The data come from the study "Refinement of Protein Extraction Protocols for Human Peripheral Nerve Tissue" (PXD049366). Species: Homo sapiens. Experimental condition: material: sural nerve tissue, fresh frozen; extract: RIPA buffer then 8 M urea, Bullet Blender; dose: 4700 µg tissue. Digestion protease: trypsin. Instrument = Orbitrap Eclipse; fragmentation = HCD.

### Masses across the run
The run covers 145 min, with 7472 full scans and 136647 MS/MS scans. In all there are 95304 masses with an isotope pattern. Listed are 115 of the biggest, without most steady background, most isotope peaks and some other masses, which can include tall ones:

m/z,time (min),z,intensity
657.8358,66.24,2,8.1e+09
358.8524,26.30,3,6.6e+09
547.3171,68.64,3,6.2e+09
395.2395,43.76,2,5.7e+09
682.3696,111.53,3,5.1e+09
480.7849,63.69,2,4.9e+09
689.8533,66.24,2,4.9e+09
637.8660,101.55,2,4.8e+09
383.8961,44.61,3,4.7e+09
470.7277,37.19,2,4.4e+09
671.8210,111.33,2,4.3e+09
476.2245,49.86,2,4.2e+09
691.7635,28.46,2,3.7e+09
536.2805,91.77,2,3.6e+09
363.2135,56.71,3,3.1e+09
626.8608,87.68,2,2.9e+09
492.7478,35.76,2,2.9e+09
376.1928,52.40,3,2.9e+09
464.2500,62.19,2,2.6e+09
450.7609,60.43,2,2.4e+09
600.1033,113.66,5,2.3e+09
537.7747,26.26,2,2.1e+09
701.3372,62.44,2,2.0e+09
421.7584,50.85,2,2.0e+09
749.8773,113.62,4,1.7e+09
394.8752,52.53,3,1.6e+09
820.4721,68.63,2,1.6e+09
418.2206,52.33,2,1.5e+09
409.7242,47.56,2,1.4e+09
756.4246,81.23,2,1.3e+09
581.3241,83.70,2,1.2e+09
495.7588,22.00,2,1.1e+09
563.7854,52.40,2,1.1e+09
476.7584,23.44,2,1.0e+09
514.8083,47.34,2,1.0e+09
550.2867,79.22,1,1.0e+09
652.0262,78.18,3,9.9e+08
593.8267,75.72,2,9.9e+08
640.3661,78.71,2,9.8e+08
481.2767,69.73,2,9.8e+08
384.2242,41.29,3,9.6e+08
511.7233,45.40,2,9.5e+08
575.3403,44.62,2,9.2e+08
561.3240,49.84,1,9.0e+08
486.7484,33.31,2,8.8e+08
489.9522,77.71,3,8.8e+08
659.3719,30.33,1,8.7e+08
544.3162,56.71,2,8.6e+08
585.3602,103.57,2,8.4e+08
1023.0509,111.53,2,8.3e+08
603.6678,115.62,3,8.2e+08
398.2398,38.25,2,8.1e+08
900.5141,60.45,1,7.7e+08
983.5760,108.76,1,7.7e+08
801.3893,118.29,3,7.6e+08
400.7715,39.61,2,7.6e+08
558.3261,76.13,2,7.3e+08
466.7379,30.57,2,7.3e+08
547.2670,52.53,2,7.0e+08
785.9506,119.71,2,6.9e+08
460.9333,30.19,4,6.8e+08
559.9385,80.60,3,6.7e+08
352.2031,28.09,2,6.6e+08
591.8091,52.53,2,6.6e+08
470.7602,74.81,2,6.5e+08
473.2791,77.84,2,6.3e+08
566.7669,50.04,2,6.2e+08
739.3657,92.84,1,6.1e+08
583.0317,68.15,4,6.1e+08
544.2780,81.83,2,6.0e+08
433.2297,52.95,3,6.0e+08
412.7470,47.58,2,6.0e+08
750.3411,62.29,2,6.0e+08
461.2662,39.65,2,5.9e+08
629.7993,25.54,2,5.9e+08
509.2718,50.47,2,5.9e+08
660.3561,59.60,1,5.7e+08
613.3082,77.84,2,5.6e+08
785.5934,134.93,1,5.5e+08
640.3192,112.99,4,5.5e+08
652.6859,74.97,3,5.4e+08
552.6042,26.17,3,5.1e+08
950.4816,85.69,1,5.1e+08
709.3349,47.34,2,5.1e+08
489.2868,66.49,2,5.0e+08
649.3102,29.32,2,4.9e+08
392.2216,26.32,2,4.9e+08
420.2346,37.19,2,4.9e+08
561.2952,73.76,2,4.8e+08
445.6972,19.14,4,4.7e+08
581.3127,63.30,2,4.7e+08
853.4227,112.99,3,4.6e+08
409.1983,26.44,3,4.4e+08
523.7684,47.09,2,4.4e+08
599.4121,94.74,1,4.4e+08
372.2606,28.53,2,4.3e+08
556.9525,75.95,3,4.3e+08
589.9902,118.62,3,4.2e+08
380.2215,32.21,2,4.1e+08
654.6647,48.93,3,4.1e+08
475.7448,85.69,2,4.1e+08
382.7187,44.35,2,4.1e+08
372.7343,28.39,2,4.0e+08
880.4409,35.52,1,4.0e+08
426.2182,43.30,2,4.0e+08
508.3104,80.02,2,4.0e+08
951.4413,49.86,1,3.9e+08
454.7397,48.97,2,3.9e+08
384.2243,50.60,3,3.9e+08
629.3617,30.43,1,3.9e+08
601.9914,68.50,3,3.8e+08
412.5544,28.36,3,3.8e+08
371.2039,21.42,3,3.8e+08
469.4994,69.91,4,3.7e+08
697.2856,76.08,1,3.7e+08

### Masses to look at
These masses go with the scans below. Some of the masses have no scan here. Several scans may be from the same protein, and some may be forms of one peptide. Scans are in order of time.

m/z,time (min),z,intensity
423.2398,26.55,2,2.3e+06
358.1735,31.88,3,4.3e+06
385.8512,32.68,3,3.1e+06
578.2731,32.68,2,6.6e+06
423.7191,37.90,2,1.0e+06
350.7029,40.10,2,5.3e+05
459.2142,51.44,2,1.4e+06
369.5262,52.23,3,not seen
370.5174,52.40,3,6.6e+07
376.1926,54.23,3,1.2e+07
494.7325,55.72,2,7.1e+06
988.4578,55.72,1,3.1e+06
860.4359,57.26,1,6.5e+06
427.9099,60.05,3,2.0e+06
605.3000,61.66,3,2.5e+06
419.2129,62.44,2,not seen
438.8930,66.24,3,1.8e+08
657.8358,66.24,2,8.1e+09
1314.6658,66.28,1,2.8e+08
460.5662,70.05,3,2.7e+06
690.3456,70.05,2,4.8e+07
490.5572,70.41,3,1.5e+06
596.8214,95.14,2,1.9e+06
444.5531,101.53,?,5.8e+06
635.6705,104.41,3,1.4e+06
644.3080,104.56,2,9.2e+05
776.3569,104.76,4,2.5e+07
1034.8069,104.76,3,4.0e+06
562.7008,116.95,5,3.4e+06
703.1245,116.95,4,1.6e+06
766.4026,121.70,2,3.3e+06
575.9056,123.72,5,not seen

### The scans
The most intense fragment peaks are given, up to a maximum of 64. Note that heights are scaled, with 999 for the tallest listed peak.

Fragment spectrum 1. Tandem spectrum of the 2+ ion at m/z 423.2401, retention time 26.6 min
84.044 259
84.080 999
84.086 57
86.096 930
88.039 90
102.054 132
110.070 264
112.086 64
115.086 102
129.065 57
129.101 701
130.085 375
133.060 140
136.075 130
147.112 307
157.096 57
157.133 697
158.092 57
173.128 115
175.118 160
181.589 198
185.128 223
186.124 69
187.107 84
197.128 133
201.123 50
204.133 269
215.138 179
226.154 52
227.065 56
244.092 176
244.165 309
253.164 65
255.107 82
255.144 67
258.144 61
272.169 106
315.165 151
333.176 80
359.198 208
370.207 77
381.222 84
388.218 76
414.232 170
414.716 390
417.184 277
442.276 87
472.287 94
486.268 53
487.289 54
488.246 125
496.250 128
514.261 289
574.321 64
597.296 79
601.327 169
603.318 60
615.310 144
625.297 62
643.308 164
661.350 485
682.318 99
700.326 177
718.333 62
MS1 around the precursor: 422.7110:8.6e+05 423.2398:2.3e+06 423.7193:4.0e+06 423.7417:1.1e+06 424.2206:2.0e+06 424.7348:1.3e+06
Interpretation: ALSSVGSPK
Assignment confidence: 99%
Protein: CD109 antigen (CD109, Q6YHK3)
Interpreted peaks:
84.080: imm. K-NH3
86.096: imm. L/I
129.101: y1-H2O
130.085: y1-NH3
147.112: y1
157.133: a2
185.128: b2
226.154: y2-H2O
244.165: y2
359.198: b4
370.207: y4-H2O
388.218: y4
414.232: precursor-H2O 2+
487.289: y5
574.321: y6
661.350: y7

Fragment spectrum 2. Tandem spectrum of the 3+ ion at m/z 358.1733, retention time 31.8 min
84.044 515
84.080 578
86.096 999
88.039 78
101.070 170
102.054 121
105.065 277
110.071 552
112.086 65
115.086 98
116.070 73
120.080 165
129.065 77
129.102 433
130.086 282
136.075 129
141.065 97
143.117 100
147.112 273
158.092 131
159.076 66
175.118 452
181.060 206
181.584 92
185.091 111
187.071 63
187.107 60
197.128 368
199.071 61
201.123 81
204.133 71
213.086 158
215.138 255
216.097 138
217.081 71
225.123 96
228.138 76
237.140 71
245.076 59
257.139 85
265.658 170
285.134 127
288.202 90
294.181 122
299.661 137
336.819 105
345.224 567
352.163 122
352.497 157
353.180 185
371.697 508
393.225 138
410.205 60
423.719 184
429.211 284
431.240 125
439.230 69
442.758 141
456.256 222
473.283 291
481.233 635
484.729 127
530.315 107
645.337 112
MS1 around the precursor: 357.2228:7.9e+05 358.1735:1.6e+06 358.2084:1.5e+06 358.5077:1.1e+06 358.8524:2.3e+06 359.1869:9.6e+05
Interpretation: SQDPDVHFK
Assignment confidence: 99%
Protein: Clathrin heavy chain 1 (CLTC, Q00610)
Interpreted peaks:
84.044: imm. Q-NH3
84.080: imm. K-NH3
88.039: imm. D
101.070: imm. Q
110.071: imm. H
120.080: imm. F
129.102: y1-H2O
130.086: y1-NH3
147.112: y1
199.071: b2-NH3
216.097: b2
265.658: y4 2+
294.181: y2
352.163: int(DVH)
352.497: precursor-NH3 3+
371.697: y6 2+
429.211: y7 2+
431.240: y3
484.729: y8-NH3 2+
645.337: y5

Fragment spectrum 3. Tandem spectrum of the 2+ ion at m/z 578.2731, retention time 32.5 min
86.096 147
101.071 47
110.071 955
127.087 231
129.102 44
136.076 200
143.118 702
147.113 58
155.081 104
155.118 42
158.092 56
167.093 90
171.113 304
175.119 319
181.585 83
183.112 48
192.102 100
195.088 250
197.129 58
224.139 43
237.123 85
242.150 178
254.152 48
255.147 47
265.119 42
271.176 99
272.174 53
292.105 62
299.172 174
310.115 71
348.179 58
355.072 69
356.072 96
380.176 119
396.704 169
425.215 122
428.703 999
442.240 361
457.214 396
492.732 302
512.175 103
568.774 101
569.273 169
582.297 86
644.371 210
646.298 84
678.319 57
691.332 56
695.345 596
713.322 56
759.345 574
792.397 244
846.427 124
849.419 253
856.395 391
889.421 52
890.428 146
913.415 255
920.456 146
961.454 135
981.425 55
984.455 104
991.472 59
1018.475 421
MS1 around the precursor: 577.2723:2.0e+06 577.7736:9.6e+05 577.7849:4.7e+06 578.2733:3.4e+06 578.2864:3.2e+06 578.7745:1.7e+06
Interpretation: HGDSDLQLDR
Assignment confidence: 99%
Protein: Tubulin beta chain (TUBB, P07437)
Interpreted peaks:
86.096: imm. L/I
101.071: imm. Q
110.071: imm. H
158.092: y1-NH3
167.093: a2
175.119: y1
195.088: b2
292.105: b3-H2O
310.115: b3
512.175: b5
569.273: precursor-H2O 2+
644.371: y5
846.427: y7
961.454: y8
981.425: b9
1018.475: y9

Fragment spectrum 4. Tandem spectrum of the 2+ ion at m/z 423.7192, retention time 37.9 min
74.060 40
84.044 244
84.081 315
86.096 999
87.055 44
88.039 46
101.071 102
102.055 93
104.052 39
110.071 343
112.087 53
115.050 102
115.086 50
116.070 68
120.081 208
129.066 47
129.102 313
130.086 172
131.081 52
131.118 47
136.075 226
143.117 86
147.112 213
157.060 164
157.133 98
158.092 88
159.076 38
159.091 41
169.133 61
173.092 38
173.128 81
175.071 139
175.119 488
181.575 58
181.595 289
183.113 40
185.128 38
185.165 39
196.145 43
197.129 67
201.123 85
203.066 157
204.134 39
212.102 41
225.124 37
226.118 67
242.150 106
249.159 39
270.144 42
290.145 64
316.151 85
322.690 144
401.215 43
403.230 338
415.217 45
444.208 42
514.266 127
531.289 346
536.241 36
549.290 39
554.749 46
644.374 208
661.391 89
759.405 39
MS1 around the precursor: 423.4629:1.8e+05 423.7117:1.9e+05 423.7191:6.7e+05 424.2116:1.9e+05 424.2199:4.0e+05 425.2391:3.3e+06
Compared with scan 3, the neutral mass is about 309.11 Da lighter. Recurring here: scan 3's y1 and y5. Shifted by that mass: scan 3's b5 to 203.066 (b2 here).
Interpretation: SDLQLDR
Assignment confidence: 99%
Protein: Tubulin beta chain (TUBB, P07437) (or a close relative)
Interpreted peaks:
84.044: imm. Q-NH3
86.096: imm. L/I
88.039: imm. D
101.071: imm. Q
112.087: imm. R-NH3
158.092: y1-NH3
175.071: a2
175.119: y1
203.066: b2
242.150: int(LQ)
290.145: y2
316.151: b3
322.690: y5 2+
403.230: y3
444.208: b4
514.266: y4-NH3
531.289: y4
644.374: y5
759.405: y6

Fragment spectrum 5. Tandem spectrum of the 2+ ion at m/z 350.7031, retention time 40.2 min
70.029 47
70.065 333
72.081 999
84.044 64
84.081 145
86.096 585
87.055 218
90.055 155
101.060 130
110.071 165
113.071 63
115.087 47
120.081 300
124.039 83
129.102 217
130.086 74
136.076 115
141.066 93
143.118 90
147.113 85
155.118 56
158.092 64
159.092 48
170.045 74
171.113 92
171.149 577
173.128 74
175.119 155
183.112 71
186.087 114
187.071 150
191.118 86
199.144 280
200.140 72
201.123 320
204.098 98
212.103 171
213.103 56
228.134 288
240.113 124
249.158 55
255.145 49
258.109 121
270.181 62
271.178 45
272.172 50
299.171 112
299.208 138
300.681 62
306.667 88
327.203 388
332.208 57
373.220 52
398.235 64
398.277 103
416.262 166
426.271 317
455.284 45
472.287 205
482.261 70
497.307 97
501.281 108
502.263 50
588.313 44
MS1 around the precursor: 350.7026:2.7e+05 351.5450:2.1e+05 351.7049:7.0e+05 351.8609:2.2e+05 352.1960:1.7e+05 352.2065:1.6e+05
Interpretation: VVAGVANA
Assignment confidence: 99%
Protein: Hemoglobin subunit beta (HBB, P68871) (or a close relative)
Interpreted peaks:
72.081: imm. V
87.055: imm. N
90.055: y1
171.149: a2
186.087: y2-H2O
187.071: y2-NH3
199.144: b2
204.098: y2
228.134: int(VAG)
258.109: y3-NH3
270.181: b3
299.171: int(AGVA)
299.208: a4
327.203: b4
398.277: a5
426.271: b5
497.307: b6
502.263: y6

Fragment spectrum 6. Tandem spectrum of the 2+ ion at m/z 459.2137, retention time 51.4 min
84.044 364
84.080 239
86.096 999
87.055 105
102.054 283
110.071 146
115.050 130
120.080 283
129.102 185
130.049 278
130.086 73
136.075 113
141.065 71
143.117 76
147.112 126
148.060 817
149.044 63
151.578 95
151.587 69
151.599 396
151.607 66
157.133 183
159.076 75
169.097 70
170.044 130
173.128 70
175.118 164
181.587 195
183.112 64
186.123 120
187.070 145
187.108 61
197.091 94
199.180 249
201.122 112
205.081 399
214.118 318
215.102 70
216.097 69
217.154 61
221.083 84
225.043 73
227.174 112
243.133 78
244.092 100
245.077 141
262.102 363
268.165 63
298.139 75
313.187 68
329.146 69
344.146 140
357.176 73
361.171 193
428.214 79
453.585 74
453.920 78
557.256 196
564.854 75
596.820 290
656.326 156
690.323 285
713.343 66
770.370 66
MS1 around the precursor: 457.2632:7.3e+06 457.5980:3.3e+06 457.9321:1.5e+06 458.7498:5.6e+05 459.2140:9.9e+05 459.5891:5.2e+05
Interpretation: VNVDEVGGE
Assignment confidence: 99%
Protein: Hemoglobin subunit beta (HBB, P68871) (or a close relative)
Interpreted peaks:
84.044: imm. E-H2O
87.055: imm. N
102.054: imm. E
130.049: y1-H2O
148.060: y1
186.123: a2
187.070: y2-H2O
197.091: b2-NH3
205.081: y2
214.118: b2
244.092: y3-H2O
262.102: y3
313.187: b3
329.146: int(NVD)
344.146: int(VDE)
361.171: y4
428.214: b4
557.256: b5
656.326: b6
713.343: b7
770.370: b8

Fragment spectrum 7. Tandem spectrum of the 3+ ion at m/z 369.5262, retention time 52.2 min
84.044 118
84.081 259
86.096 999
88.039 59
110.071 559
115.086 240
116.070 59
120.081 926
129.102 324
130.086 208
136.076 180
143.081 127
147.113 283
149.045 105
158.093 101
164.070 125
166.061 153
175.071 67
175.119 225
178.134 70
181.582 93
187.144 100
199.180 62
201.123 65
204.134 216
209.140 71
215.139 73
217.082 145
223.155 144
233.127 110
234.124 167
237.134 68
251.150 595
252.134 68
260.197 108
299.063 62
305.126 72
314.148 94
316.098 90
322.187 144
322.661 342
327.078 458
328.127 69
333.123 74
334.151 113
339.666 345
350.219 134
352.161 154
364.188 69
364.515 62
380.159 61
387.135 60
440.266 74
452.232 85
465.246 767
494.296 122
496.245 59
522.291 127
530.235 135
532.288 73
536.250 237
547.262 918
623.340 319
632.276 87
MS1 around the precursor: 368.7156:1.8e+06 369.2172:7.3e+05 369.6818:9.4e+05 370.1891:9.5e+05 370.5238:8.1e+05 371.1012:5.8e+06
Interpretation: SSMAVHSLFK
Assignment confidence: 85%
Protein: CD109 antigen (CD109, Q6YHK3)
Interpreted peaks:
84.081: imm. K-NH3
86.096: imm. L/I
110.071: imm. H
120.081: imm. F
129.102: y1-H2O
130.086: y1-NH3
147.113: y1
175.071: b2
204.134: y3 2+
494.296: y4

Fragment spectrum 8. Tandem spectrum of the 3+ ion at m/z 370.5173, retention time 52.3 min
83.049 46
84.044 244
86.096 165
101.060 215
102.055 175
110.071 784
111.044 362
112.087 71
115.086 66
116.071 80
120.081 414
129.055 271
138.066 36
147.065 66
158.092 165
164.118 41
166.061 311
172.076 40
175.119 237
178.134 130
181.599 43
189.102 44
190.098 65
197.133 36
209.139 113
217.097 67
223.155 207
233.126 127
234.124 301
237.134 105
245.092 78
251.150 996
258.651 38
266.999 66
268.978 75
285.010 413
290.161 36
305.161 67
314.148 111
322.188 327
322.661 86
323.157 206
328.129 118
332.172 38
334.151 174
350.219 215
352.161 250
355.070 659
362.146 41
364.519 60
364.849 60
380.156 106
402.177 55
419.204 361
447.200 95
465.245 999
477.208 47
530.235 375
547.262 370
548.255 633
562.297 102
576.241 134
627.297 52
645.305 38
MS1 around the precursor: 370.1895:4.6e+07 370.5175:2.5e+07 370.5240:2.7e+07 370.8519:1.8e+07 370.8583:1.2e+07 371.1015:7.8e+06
Interpretation: LHVDPEN[Ammonia-loss]FR
Assignment confidence: 75%
Protein: Hemoglobin subunit beta (HBB, P68871) (or a close relative), if the peptide is right
Interpreted peaks:
84.044: imm. E-H2O
86.096: imm. L/I
102.055: imm. E
110.071: imm. H
112.087: imm. R-NH3
120.081: imm. F
158.092: y1-NH3
175.119: y1
209.139: int(HV-CO)
217.097: int(N[Ammonia-loss]F-CO)
223.155: a2
233.126: b4 2+
237.134: int(HV)
245.092: int(N[Ammonia-loss]F)
251.150: b2
305.161: y2-NH3
314.148: y5-H2O 2+
322.188: y2
323.157: y5 2+
350.219: b3
352.161: int(HVD)
402.177: y3-NH3
419.204: y3
465.245: b4
530.235: y4-H2O
562.297: b5
645.305: y5

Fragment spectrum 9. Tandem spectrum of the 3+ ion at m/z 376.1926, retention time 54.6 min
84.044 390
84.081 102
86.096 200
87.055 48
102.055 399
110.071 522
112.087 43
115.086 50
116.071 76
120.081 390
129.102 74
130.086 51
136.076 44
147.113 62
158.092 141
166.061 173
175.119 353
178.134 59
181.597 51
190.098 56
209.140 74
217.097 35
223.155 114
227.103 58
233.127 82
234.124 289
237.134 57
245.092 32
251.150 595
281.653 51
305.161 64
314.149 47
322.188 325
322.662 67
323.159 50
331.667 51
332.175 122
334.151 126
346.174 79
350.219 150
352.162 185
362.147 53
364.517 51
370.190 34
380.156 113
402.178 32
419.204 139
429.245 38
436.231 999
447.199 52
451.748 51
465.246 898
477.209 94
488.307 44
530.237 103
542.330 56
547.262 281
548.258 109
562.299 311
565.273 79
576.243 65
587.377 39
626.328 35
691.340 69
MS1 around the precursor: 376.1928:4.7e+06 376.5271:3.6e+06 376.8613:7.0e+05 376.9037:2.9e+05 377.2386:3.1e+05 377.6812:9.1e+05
Interpretation: LHVDPENFR
Assignment confidence: 99%
Protein: Hemoglobin subunit beta (HBB, P68871) (or a close relative)
Interpreted peaks:
84.044: imm. E-H2O
86.096: imm. L/I
87.055: imm. N
102.055: imm. E
110.071: imm. H
112.087: imm. R-NH3
120.081: imm. F
158.092: y1-NH3
175.119: y1
209.140: int(HV-CO)
223.155: a2
227.103: int(PE)
233.127: b4 2+
237.134: int(HV)
251.150: b2
281.653: b5 2+
305.161: y2-NH3
322.188: y2
322.662: y5-H2O 2+
331.667: y5 2+
346.174: b6 2+
350.219: b3
352.162: int(HVD)
370.190: precursor-H2O 3+
419.204: y3-NH3
436.231: y3
465.246: b4
547.262: y4-H2O
562.299: b5
565.273: y4
691.340: b6

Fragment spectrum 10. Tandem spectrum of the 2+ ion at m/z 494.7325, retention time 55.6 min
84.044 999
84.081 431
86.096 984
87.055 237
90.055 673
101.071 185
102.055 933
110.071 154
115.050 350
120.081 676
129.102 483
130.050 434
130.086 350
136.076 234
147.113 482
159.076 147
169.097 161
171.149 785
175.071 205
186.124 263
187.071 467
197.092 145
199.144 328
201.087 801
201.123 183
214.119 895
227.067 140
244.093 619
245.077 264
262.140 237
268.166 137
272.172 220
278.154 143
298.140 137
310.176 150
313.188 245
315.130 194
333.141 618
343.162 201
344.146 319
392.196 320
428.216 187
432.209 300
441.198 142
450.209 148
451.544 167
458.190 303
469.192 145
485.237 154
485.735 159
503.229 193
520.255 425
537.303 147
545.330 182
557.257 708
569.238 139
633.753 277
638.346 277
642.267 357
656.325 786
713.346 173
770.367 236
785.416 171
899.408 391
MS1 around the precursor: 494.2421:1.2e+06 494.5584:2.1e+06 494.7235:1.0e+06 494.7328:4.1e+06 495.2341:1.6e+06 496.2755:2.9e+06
Against scan 6, the neutral mass is about 71.04 Da heavier. Recurring here: scan 6's b2, b3, b4, b5, b6, b7 and b8. Moved by the same mass: that scan's y3 to 333.141 (y4 here), y4 to 432.209 (y5 here).
Interpretation: VNVDEVGGEA
Assignment confidence: 99%
Protein: Hemoglobin subunit beta (HBB, P68871) (or a close relative)
Interpreted peaks:
84.044: imm. E-H2O
87.055: imm. N
90.055: y1
102.055: imm. E
186.124: a2
197.092: b2-NH3
201.087: y2-H2O
214.119: b2
244.093: int(GGE)
313.188: b3
315.130: y4-H2O
333.141: y4
343.162: int(EVGG)
344.146: int(VDE)
428.216: b4
432.209: y5
458.190: int(NVDE)
557.257: b5
656.325: b6
713.346: b7
770.367: b8
899.408: b9

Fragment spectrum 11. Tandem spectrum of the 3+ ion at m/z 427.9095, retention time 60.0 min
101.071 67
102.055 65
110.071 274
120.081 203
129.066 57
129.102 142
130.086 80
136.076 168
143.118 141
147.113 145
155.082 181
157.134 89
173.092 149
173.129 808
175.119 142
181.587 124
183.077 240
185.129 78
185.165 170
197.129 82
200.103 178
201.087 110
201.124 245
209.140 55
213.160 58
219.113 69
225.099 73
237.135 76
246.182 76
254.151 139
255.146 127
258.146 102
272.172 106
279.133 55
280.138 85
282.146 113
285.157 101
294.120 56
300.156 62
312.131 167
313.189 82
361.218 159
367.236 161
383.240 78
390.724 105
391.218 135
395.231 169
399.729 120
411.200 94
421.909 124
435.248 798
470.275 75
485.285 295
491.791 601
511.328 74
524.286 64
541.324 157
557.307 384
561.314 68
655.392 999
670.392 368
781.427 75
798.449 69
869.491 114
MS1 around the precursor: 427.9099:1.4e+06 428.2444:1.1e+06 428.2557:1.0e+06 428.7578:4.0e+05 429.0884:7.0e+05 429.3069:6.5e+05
Interpretation: EAVIAQISSHVK
Assignment confidence: 99%
Protein: Disintegrin and metalloproteinase domain-containing protein 10 (ADAM10, O14672)
Interpreted peaks:
101.071: imm. Q
102.055: a1
110.071: imm. H
129.102: y1-H2O
130.086: y1-NH3
147.113: y1
157.134: int(IA-CO)
173.092: a2
173.129: int(IS-CO)
183.077: b2-H2O
185.129: int(IA)
185.165: int(VI-CO)
200.103: int(AQ)
201.087: b2
201.124: int(IS)
209.140: int(HV-CO)
213.160: int(VI)
225.099: int(SH)
237.135: int(HV)
246.182: y2
282.146: b3-H2O
294.120: int(SSH-H2O)
300.156: b3
312.131: int(SSH)
313.189: int(IAQ)
361.218: y10 3+
383.240: y3
390.724: y7-H2O 2+
391.218: y7-NH3 2+
395.231: b4-H2O
399.729: y7 2+
411.200: int(SSHV)
421.909: precursor-H2O 3+
435.248: y8 2+
470.275: y4
491.791: y9 2+
541.324: y10 2+
557.307: y5
670.392: y6
781.427: y7-NH3
798.449: y7
869.491: y8

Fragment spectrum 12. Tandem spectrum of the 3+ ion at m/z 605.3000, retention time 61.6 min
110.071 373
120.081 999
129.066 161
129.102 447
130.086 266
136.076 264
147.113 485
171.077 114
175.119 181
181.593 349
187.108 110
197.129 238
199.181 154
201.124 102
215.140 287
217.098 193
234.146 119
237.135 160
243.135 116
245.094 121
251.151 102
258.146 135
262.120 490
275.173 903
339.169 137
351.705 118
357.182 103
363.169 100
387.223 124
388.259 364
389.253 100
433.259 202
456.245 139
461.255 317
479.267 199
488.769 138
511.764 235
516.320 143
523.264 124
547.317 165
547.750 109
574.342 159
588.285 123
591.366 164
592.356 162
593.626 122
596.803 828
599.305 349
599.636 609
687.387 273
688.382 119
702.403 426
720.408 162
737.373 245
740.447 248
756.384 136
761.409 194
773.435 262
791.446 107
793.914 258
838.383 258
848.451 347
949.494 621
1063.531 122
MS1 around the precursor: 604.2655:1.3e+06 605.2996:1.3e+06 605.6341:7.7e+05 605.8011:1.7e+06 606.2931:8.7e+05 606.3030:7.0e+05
Interpretation: EIVHIQAGQC[Trioxidation]GNQIGAK
Assignment confidence: 45%
Lower-ranked matches: EIVHLQAGQC[Trioxidation]GNQIGAK (prob. 45%)
The I/L forms fit the peaks equally well.
Protein: Tubulin beta chain (TUBB, P07437) (or a close relative)
Interpreted peaks, assuming the first:
110.071: imm. H
129.066: int(AG)
129.102: y1-H2O
130.086: y1-NH3
147.113: y1
201.124: y2-NH3
215.140: a2
237.135: int(VH)
243.135: b2
251.151: int(HI)
258.146: y3-NH3
275.173: y3
351.705: b6-H2O 2+
387.223: b7-H2O 2+
388.259: y4
461.255: b4-H2O
479.267: b4
488.769: b9 2+
516.320: y5
547.750: y11 2+
574.342: b5-H2O
592.356: b5
599.305: precursor-H2O 3+
599.636: precursor-NH3 3+
687.387: y7
702.403: b6-H2O
720.408: b6
773.435: b7-H2O
791.446: b7
838.383: y8
848.451: b8

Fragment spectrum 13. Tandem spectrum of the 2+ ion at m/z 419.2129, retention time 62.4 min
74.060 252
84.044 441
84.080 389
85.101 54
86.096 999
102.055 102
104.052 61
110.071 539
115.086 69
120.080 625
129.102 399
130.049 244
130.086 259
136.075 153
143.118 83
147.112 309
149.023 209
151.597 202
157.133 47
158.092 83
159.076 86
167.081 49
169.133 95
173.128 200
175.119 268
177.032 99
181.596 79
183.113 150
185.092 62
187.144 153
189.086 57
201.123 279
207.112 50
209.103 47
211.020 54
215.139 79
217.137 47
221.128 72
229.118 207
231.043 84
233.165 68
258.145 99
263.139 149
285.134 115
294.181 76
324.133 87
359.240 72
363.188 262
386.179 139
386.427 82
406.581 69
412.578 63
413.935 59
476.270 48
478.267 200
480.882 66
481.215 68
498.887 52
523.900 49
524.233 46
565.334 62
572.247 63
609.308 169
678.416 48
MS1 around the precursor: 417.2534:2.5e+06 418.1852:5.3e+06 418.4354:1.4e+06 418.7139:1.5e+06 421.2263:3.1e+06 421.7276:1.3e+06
Interpretation: VEMPSFK
Assignment confidence: 65%
Protein: Protein AHNAK2 (AHNAK2, Q8IVF2), if the peptide is right
Interpreted peaks:
84.044: imm. E-H2O
84.080: imm. K-NH3
102.055: imm. E
104.052: imm. M
120.080: imm. F
129.102: y1-H2O
130.086: y1-NH3
147.112: y1
201.123: a2
229.118: b2
294.181: y2
478.267: y4
609.308: y5

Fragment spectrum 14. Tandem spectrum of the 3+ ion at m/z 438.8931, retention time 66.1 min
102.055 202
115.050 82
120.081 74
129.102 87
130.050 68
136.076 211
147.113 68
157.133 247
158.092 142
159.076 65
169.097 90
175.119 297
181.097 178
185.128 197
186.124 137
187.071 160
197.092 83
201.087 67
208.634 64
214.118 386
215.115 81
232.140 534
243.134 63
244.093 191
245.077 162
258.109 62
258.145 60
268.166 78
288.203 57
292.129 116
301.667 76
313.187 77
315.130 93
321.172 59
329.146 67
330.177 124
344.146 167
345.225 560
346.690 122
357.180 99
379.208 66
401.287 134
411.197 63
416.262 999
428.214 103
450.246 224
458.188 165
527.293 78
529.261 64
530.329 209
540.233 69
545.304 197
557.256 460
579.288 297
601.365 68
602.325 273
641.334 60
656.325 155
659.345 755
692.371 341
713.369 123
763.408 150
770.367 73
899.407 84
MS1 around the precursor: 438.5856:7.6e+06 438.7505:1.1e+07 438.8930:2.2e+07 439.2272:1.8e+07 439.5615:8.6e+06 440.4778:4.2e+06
Relative to scan 10, the neutral mass is about 326.21 Da heavier. Recurring here: that scan's b2, b3, b4, b5, b6, b8 and b9. Shifted by that mass: that scan's y1 to 416.262 (y4 here), y4 to 659.345 (y7 here).
Interpretation: VNVDEVGGEALGR
Assignment confidence: 99%
Protein: Hemoglobin subunit beta (HBB, P68871) (or a close relative)
Interpreted peaks:
102.055: imm. E
115.050: int(GG)
158.092: y1-NH3
159.076: int(GE-CO)
175.119: y1
186.124: a2
187.071: int(GE)
197.092: b2-NH3
201.087: int(EA)
208.634: y4 2+
214.118: b2
215.115: y2-NH3
232.140: y2
244.093: int(GGE)
245.077: int(DE)
258.109: int(GEA)
301.667: y6 2+
313.187: b3
315.130: int(GGEA)
321.172: y7-H2O 2+
329.146: int(NVD)
330.177: y7 2+
344.146: int(VDE)
345.225: y3
416.262: y4
428.214: b4
458.188: int(NVDE)
527.293: y5-H2O
529.261: a5
540.233: b5-NH3
545.304: y5
557.256: b5
602.325: y6
641.334: y7-H2O
656.325: b6
659.345: y7
770.367: b8
899.407: b9
Likely co-fragmented peptide: LAIEAGFR (2+), giving b2 185.128, y3 379.208, y4 450.246, y5 579.288, y6 692.371, y7 763.408

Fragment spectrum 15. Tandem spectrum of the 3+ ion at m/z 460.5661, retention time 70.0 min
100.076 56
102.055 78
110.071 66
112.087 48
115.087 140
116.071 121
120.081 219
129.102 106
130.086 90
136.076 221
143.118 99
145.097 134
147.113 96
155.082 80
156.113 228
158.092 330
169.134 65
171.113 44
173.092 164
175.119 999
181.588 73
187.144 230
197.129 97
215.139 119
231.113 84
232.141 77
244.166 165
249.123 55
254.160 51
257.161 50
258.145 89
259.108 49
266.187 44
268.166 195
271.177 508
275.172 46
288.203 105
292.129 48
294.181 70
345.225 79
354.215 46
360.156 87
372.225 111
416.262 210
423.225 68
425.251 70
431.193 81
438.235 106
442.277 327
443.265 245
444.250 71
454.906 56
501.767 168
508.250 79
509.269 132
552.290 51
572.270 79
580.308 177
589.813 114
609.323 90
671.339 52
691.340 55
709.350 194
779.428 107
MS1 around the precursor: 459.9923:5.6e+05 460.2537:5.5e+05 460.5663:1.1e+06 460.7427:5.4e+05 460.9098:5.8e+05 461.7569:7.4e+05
Interpretation: EFTPPVQ[Deamidated]AAYQK
Assignment confidence: 99%
Protein: Hemoglobin subunit beta (HBB, P68871) (or a close relative)
Interpreted peaks:
102.055: a1
120.081: imm. F
129.102: y1-H2O
130.086: y1-NH3
136.076: imm. Y
147.113: y1
249.123: a2
257.161: y2-H2O
258.145: y2-NH3
259.108: b2-H2O
275.172: y2
294.181: int(PPV)
360.156: b3-H2O
423.225: int(PPVQ[Deamidated])
438.235: y3
501.767: y9 2+
509.269: y4
552.290: y10 2+
572.270: b5
580.308: y5
671.339: b6
709.350: y6

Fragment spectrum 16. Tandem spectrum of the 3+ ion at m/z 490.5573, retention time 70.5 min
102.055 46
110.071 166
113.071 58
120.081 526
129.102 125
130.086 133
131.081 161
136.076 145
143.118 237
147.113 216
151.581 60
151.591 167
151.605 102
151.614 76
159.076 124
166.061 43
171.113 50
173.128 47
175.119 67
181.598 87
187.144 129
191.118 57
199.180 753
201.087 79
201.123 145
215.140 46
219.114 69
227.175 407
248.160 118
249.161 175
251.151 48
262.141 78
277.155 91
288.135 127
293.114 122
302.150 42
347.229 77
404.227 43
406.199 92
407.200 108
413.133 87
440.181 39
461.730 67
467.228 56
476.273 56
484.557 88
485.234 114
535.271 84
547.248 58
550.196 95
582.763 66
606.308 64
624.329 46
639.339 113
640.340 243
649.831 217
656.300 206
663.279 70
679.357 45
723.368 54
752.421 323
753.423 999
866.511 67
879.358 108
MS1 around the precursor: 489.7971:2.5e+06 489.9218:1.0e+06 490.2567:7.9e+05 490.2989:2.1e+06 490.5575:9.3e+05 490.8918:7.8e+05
Interpretation: GTFATLSELHC[Trioxidation]DK
Assignment confidence: 90%
Protein: Hemoglobin subunit beta (HBB, P68871) (or a close relative)
Interpreted peaks:
102.055: imm. E
110.071: imm. H
120.081: imm. F
129.102: y1-H2O
130.086: y1-NH3
131.081: a2
147.113: y1
159.076: b2
262.141: y2
288.135: b3-H2O
413.133: y3
440.181: y7 2+
467.228: int(SELH)
484.557: precursor-H2O 3+
547.248: y9 2+
550.196: y4
582.763: y10 2+
656.300: y11 2+
663.279: y5
879.358: y7

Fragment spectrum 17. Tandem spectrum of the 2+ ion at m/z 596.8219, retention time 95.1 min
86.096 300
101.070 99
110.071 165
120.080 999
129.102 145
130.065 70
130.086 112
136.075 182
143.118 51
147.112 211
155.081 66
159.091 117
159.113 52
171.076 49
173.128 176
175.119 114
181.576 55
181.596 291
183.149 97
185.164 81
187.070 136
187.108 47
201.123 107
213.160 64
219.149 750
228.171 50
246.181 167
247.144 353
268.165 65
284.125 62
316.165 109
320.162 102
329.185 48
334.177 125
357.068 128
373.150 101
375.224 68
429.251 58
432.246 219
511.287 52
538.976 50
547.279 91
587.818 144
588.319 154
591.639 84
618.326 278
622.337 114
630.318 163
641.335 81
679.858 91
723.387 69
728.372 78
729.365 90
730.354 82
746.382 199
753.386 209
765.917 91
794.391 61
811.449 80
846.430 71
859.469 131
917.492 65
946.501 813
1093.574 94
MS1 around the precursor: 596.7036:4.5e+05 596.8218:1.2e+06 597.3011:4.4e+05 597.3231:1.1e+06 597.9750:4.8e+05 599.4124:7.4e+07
Interpretation: VFSLQWGEVK
Assignment confidence: 99%
Protein: Complement factor I (CFI, P05156)
Interpreted peaks:
86.096: imm. L/I
101.070: imm. Q
120.080: imm. F
129.102: y1-H2O
130.086: y1-NH3
147.112: y1
159.091: imm. W
173.128: int(SL-CO)
187.070: int(GE)
201.123: int(SL)
219.149: a2
228.171: y2-H2O
246.181: y2
247.144: b2
316.165: b3-H2O
329.185: int(SLQ)
334.177: b3
373.150: int(WGE)
375.224: y3
429.251: b4-H2O
432.246: y4
587.818: precursor-H2O 2+
588.319: precursor-H2O 2+ M+1
618.326: y5
728.372: y6-H2O
746.382: y6
859.469: y7
946.501: y8
1093.574: y9

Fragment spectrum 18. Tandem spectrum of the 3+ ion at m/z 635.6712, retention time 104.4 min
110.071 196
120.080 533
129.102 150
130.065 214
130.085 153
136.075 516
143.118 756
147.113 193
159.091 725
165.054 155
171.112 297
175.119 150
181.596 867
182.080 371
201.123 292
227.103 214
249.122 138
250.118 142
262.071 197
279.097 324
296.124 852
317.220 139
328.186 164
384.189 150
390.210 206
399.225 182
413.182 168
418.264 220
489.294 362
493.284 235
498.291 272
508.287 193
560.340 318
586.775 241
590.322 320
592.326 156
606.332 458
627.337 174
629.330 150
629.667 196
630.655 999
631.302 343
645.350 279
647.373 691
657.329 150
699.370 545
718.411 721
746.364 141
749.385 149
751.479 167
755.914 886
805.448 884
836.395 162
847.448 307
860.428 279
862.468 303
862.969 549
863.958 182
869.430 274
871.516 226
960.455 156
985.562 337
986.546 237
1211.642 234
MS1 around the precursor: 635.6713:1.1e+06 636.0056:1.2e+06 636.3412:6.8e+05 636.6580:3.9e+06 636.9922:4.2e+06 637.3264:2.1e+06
Interpretation: AVVHTHLLNPEWLVNY
Assignment confidence: 99%
Protein: Clathrin heavy chain 1 (CLTC, Q00610)
Interpreted peaks:
110.071: imm. H
136.075: imm. Y
143.118: a2
159.091: imm. W
171.112: b2
182.080: y1
227.103: int(PE)
279.097: y2-NH3
296.124: y2
413.182: int(PEW)
493.284: b9 2+
508.287: b5
606.332: b11 2+
627.337: b6-H2O
629.667: precursor-H2O 3+
645.350: b6
699.370: b12 2+
755.914: b13 2+
805.448: b14 2+
862.468: b15 2+
862.969: b15 2+ M+1
871.516: b8
985.562: b9
1211.642: b11

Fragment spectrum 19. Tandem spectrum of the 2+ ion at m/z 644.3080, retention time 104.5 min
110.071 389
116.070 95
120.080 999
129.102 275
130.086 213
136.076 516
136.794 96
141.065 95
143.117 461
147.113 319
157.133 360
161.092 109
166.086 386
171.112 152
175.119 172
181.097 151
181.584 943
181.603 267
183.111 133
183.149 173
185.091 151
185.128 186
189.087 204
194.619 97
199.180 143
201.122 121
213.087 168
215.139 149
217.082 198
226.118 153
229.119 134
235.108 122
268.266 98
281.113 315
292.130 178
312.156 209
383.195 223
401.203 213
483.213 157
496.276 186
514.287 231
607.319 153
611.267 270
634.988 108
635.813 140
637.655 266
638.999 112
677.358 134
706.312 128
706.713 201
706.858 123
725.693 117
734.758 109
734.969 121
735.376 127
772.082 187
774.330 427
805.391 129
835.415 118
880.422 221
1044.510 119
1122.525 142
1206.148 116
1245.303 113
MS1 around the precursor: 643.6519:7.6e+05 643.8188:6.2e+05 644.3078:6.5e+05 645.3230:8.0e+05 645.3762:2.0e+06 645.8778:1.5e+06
Interpretation: AIDTIYQTTDF
Assignment confidence: 99%
Protein: Disintegrin and metalloproteinase domain-containing protein 10 (ADAM10, O14672)
Interpreted peaks:
120.080: imm. F
136.076: imm. Y
157.133: a2
166.086: y1
185.128: b2
281.113: y2
383.195: b4-H2O
401.203: b4
483.213: y4
496.276: b5-H2O
514.287: b5
611.267: y5
677.358: b6
774.330: y6
1122.525: b10

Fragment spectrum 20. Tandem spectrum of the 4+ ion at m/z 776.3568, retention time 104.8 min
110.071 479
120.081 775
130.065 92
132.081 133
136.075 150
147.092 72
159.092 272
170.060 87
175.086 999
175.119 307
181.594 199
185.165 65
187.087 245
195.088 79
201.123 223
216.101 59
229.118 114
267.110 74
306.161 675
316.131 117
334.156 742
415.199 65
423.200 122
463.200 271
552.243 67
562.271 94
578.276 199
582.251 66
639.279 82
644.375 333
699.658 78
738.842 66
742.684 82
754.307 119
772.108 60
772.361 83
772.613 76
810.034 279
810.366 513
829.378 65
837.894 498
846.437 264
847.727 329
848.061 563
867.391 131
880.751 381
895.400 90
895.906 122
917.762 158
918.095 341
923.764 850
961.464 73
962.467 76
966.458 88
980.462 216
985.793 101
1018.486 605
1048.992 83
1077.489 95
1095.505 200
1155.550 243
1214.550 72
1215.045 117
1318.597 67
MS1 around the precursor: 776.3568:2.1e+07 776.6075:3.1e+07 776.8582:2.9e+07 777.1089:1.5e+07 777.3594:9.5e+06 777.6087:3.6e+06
Relative to scan 3, this peptide measures about 1946.87 Da heavier. Shared peaks include scan 3's y1, y5, y7, y8 and y9.
Interpretation: FWEVISDEHGIDPTGTYHGDSDLQLDR
Assignment confidence: 99%
Protein: Tubulin beta chain (TUBB, P07437)
Interpreted peaks:
110.071: imm. H
120.081: imm. F
136.075: imm. Y
159.092: imm. W
175.119: y1
195.088: int(HG)
201.123: int(IS)
229.118: int(EV)
267.110: int(EH)
306.161: a2
316.131: int(WE)
334.156: b2
415.199: int(WEV)
423.200: int(HGID)
463.200: b3
562.271: b4
578.276: y10 2+
644.375: y5
699.658: y19 3+
738.842: y13 2+
742.684: y20 3+
772.108: precursor-NH3 4+
772.361: precursor-NH3 4+ M+1
772.613: precursor-NH3 4+ M+2
810.034: y22 3+
810.366: y22 3+ M+1
829.378: y15-NH3 2+
837.894: y15 2+
846.437: y7
847.727: y23 3+
848.061: y23 3+ M+1
880.751: y24 3+
895.400: y16 2+
895.906: y16 2+ M+1
923.764: y25 3+
961.464: y8
962.467: y8 M+1
980.462: y18 2+
985.793: y26 3+
1018.486: y9
1048.992: y19 2+
1155.550: y10
1214.550: y22 2+
1215.045: y22 2+ M+1
1318.597: y11

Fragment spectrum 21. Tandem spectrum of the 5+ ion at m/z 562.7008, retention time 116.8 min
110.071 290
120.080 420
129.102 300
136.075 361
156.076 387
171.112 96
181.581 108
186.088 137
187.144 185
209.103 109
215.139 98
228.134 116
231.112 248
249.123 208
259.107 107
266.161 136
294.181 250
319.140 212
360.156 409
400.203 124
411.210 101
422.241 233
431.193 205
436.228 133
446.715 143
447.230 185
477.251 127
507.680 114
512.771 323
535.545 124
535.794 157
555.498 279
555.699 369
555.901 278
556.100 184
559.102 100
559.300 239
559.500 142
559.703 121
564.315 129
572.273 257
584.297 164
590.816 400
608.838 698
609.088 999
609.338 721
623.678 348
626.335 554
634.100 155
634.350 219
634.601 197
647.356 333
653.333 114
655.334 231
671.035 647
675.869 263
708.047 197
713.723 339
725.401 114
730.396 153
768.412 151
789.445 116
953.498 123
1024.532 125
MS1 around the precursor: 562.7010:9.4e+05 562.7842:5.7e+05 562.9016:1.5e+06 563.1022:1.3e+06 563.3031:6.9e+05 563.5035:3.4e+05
Interpretation: EFTPPVQAAYQKVVAGVANALAHKYH
Assignment confidence: 99%
Protein: Hemoglobin subunit beta (HBB, P68871) (or a close relative)
Interpreted peaks:
110.071: imm. H
120.080: imm. F
136.075: imm. Y
156.076: y1
171.112: int(VA)
186.088: int(AN)
209.103: int(AH)
228.134: int(VQ)
249.123: a2
259.107: b2-H2O
266.161: int(HK)
294.181: int(PPV)
319.140: y2
360.156: b3-H2O
422.241: int(PPVQ)
447.230: y3
477.251: y8 2+
512.771: y9 2+
559.102: precursor-H2O 5+
559.300: precursor-NH3 5+
559.500: precursor-NH3 5+ M+1
559.703: precursor-NH3 5+ M+2
564.315: int(PPVQAA)
572.273: b5
584.297: y4
590.816: y11 2+
623.678: y17 3+
626.335: y12 2+
647.356: y18 3+
653.333: b6-H2O
655.334: y5
671.035: y19 3+
675.869: y13 2+
713.723: y20 3+
725.401: y14 2+
768.412: y6
789.445: y15 2+
953.498: y8
1024.532: y9

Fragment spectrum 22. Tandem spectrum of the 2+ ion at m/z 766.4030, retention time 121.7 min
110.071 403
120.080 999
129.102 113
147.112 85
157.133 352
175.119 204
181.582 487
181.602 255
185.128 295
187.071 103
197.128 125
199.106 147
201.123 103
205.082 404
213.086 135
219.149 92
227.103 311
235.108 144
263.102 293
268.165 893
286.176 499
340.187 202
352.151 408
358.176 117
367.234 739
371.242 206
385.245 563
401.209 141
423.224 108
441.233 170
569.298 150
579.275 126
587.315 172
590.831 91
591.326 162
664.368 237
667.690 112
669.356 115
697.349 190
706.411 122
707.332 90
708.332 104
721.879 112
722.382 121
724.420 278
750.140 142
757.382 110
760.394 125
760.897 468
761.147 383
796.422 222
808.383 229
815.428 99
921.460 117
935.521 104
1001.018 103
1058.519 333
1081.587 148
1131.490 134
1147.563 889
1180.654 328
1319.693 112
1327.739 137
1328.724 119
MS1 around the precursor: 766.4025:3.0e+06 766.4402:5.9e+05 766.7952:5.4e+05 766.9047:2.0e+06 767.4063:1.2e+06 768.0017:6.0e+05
Interpretation: ALTVPELTQQVFDA
Assignment confidence: 99%
Protein: Tubulin beta chain (TUBB, P07437)
Interpreted peaks:
120.080: imm. F
157.133: a2
185.128: b2
187.071: y2-H2O
197.128: int(VP)
199.106: int(PE-CO)
201.123: int(TV)
205.082: y2
227.103: int(PE)
235.108: int(FD-CO)
263.102: int(FD)
268.165: b3-H2O
286.176: b3
340.187: int(PEL)
352.151: y3
367.234: b4-H2O
385.245: b4
441.233: int(PELT)
579.275: y5
697.349: int(PELTQQ)
706.411: b7-H2O
707.332: y6
724.420: b7
808.383: y7
921.460: y8
935.521: b9-H2O
1081.587: b10
1147.563: y10
1180.654: b11
1327.739: b12

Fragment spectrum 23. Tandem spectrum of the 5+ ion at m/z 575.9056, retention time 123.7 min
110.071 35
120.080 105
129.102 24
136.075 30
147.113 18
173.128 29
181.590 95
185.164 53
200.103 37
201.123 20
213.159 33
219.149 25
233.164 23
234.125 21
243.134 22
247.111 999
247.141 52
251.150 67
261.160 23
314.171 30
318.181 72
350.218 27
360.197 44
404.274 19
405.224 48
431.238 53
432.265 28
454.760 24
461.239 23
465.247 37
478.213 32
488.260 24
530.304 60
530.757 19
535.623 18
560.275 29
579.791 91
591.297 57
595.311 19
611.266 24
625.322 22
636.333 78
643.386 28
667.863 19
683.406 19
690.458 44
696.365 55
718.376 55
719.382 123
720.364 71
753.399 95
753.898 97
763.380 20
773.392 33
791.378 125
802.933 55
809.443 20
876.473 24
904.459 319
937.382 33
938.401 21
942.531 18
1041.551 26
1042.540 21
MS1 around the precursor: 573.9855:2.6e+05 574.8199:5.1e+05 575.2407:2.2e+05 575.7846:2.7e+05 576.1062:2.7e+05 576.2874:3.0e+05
Compared with scan 9, the neutral mass is about 1748.94 Da heavier. The peaks in common include scan 9's b2, b3 and b4.
Interpretation: LHVDPENFRLLGNVLVC[Trioxidation]VLAHHFGK
Assignment confidence: 85%
Protein: Hemoglobin subunit beta (HBB, P68871) (or a close relative)
Interpreted peaks:
110.071: imm. H
120.080: imm. F
129.102: y1-H2O
147.113: y1
251.150: b2
350.218: b3
405.224: y7 2+
454.760: y8 2+
465.247: b4
488.260: y4
535.623: b14 3+
579.791: y10 2+
625.322: y5
636.333: y11 2+
667.863: b11 2+
696.365: y6
753.399: b13 2+
753.898: b13 2+ M+1
802.933: b14 2+
809.443: y7

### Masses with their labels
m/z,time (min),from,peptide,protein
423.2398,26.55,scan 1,ALSSVGSPK,CD109
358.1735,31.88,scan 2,SQDPDVHFK,CLTC
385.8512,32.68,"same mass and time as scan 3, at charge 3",HGDSDLQLDR,TUBB
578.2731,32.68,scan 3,HGDSDLQLDR,TUBB
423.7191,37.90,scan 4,SDLQLDR,TUBB (or a close relative)
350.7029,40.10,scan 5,VVAGVANA,HBB (or a close relative)
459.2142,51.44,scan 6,VNVDEVGGE,HBB (or a close relative)
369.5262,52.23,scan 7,SSMAVHSLFK,CD109
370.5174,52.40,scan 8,LHVDPEN[Ammonia-loss]FR (uncertain),"HBB (or a close relative), if the peptide is right"
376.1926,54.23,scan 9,LHVDPENFR,HBB (or a close relative)
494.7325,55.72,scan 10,VNVDEVGGEA,HBB (or a close relative)
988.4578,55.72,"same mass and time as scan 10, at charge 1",VNVDEVGGEA,HBB (or a close relative)
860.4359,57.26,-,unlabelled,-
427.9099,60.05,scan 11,EAVIAQISSHVK,ADAM10
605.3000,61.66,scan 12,EIVHIQAGQC[Trioxidation]GNQIGAK (I or L uncertain),TUBB (or a close relative)
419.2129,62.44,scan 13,VEMPSFK (uncertain),"AHNAK2, if the peptide is right"
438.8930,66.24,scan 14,VNVDEVGGEALGR,HBB (or a close relative)
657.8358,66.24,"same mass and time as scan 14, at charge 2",VNVDEVGGEALGR,HBB (or a close relative)
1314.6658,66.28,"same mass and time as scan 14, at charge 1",VNVDEVGGEALGR,HBB (or a close relative)
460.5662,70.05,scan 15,EFTPPVQ[Deamidated]AAYQK,HBB (or a close relative)
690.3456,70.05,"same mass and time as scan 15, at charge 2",EFTPPVQ[Deamidated]AAYQK,HBB (or a close relative)
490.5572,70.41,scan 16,GTFATLSELHC[Trioxidation]DK,HBB (or a close relative)
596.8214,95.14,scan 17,VFSLQWGEVK,CFI
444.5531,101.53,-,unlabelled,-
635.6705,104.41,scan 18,AVVHTHLLNPEWLVNY,CLTC
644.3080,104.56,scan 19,AIDTIYQTTDF,ADAM10
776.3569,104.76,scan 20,FWEVISDEHGIDPTGTYHGDSDLQLDR,TUBB
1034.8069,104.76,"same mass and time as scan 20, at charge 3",FWEVISDEHGIDPTGTYHGDSDLQLDR,TUBB
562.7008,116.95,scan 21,EFTPPVQAAYQKVVAGVANALAHKYH,HBB (or a close relative)
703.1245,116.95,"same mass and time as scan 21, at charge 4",EFTPPVQAAYQKVVAGVANALAHKYH,HBB (or a close relative)
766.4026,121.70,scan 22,ALTVPELTQQVFDA,TUBB
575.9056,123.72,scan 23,LHVDPENFRLLGNVLVC[Trioxidation]VLAHHFGK,HBB (or a close relative)

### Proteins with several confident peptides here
- Scans 1 and 7: 2 peptides of CD109 antigen (CD109, Q6YHK3). These scans cover residues 452-461 and 1095-1103 of its 1445 residues.
- Scans 2 and 18: 2 peptides of Clathrin heavy chain 1 (CLTC, Q00610). These scans cover residues 639-654 and 722-730 of its 1675 residues.
- Scans 3, 4, 12, 20 and 22: 5 peptides of Tubulin beta chain (TUBB, P07437). These scans cover residues 3-46 and 283-296 of its 444 residues. 2 of the peptides could also come from a close relative.
- Scans 5, 6, 9, 10, 14, 15, 16, 21 and 23: 9 peptides of Hemoglobin subunit beta (HBB, P68871). These scans cover residues 19-31 and 84-147 of its 147 residues. 2 of the peptides could also come from a close relative. Scan 8 may belong here too.
- Scans 11 and 19: 2 peptides of Disintegrin and metalloproteinase domain-containing protein 10 (ADAM10, O14672). These scans cover residues 240-262 of its 748 residues.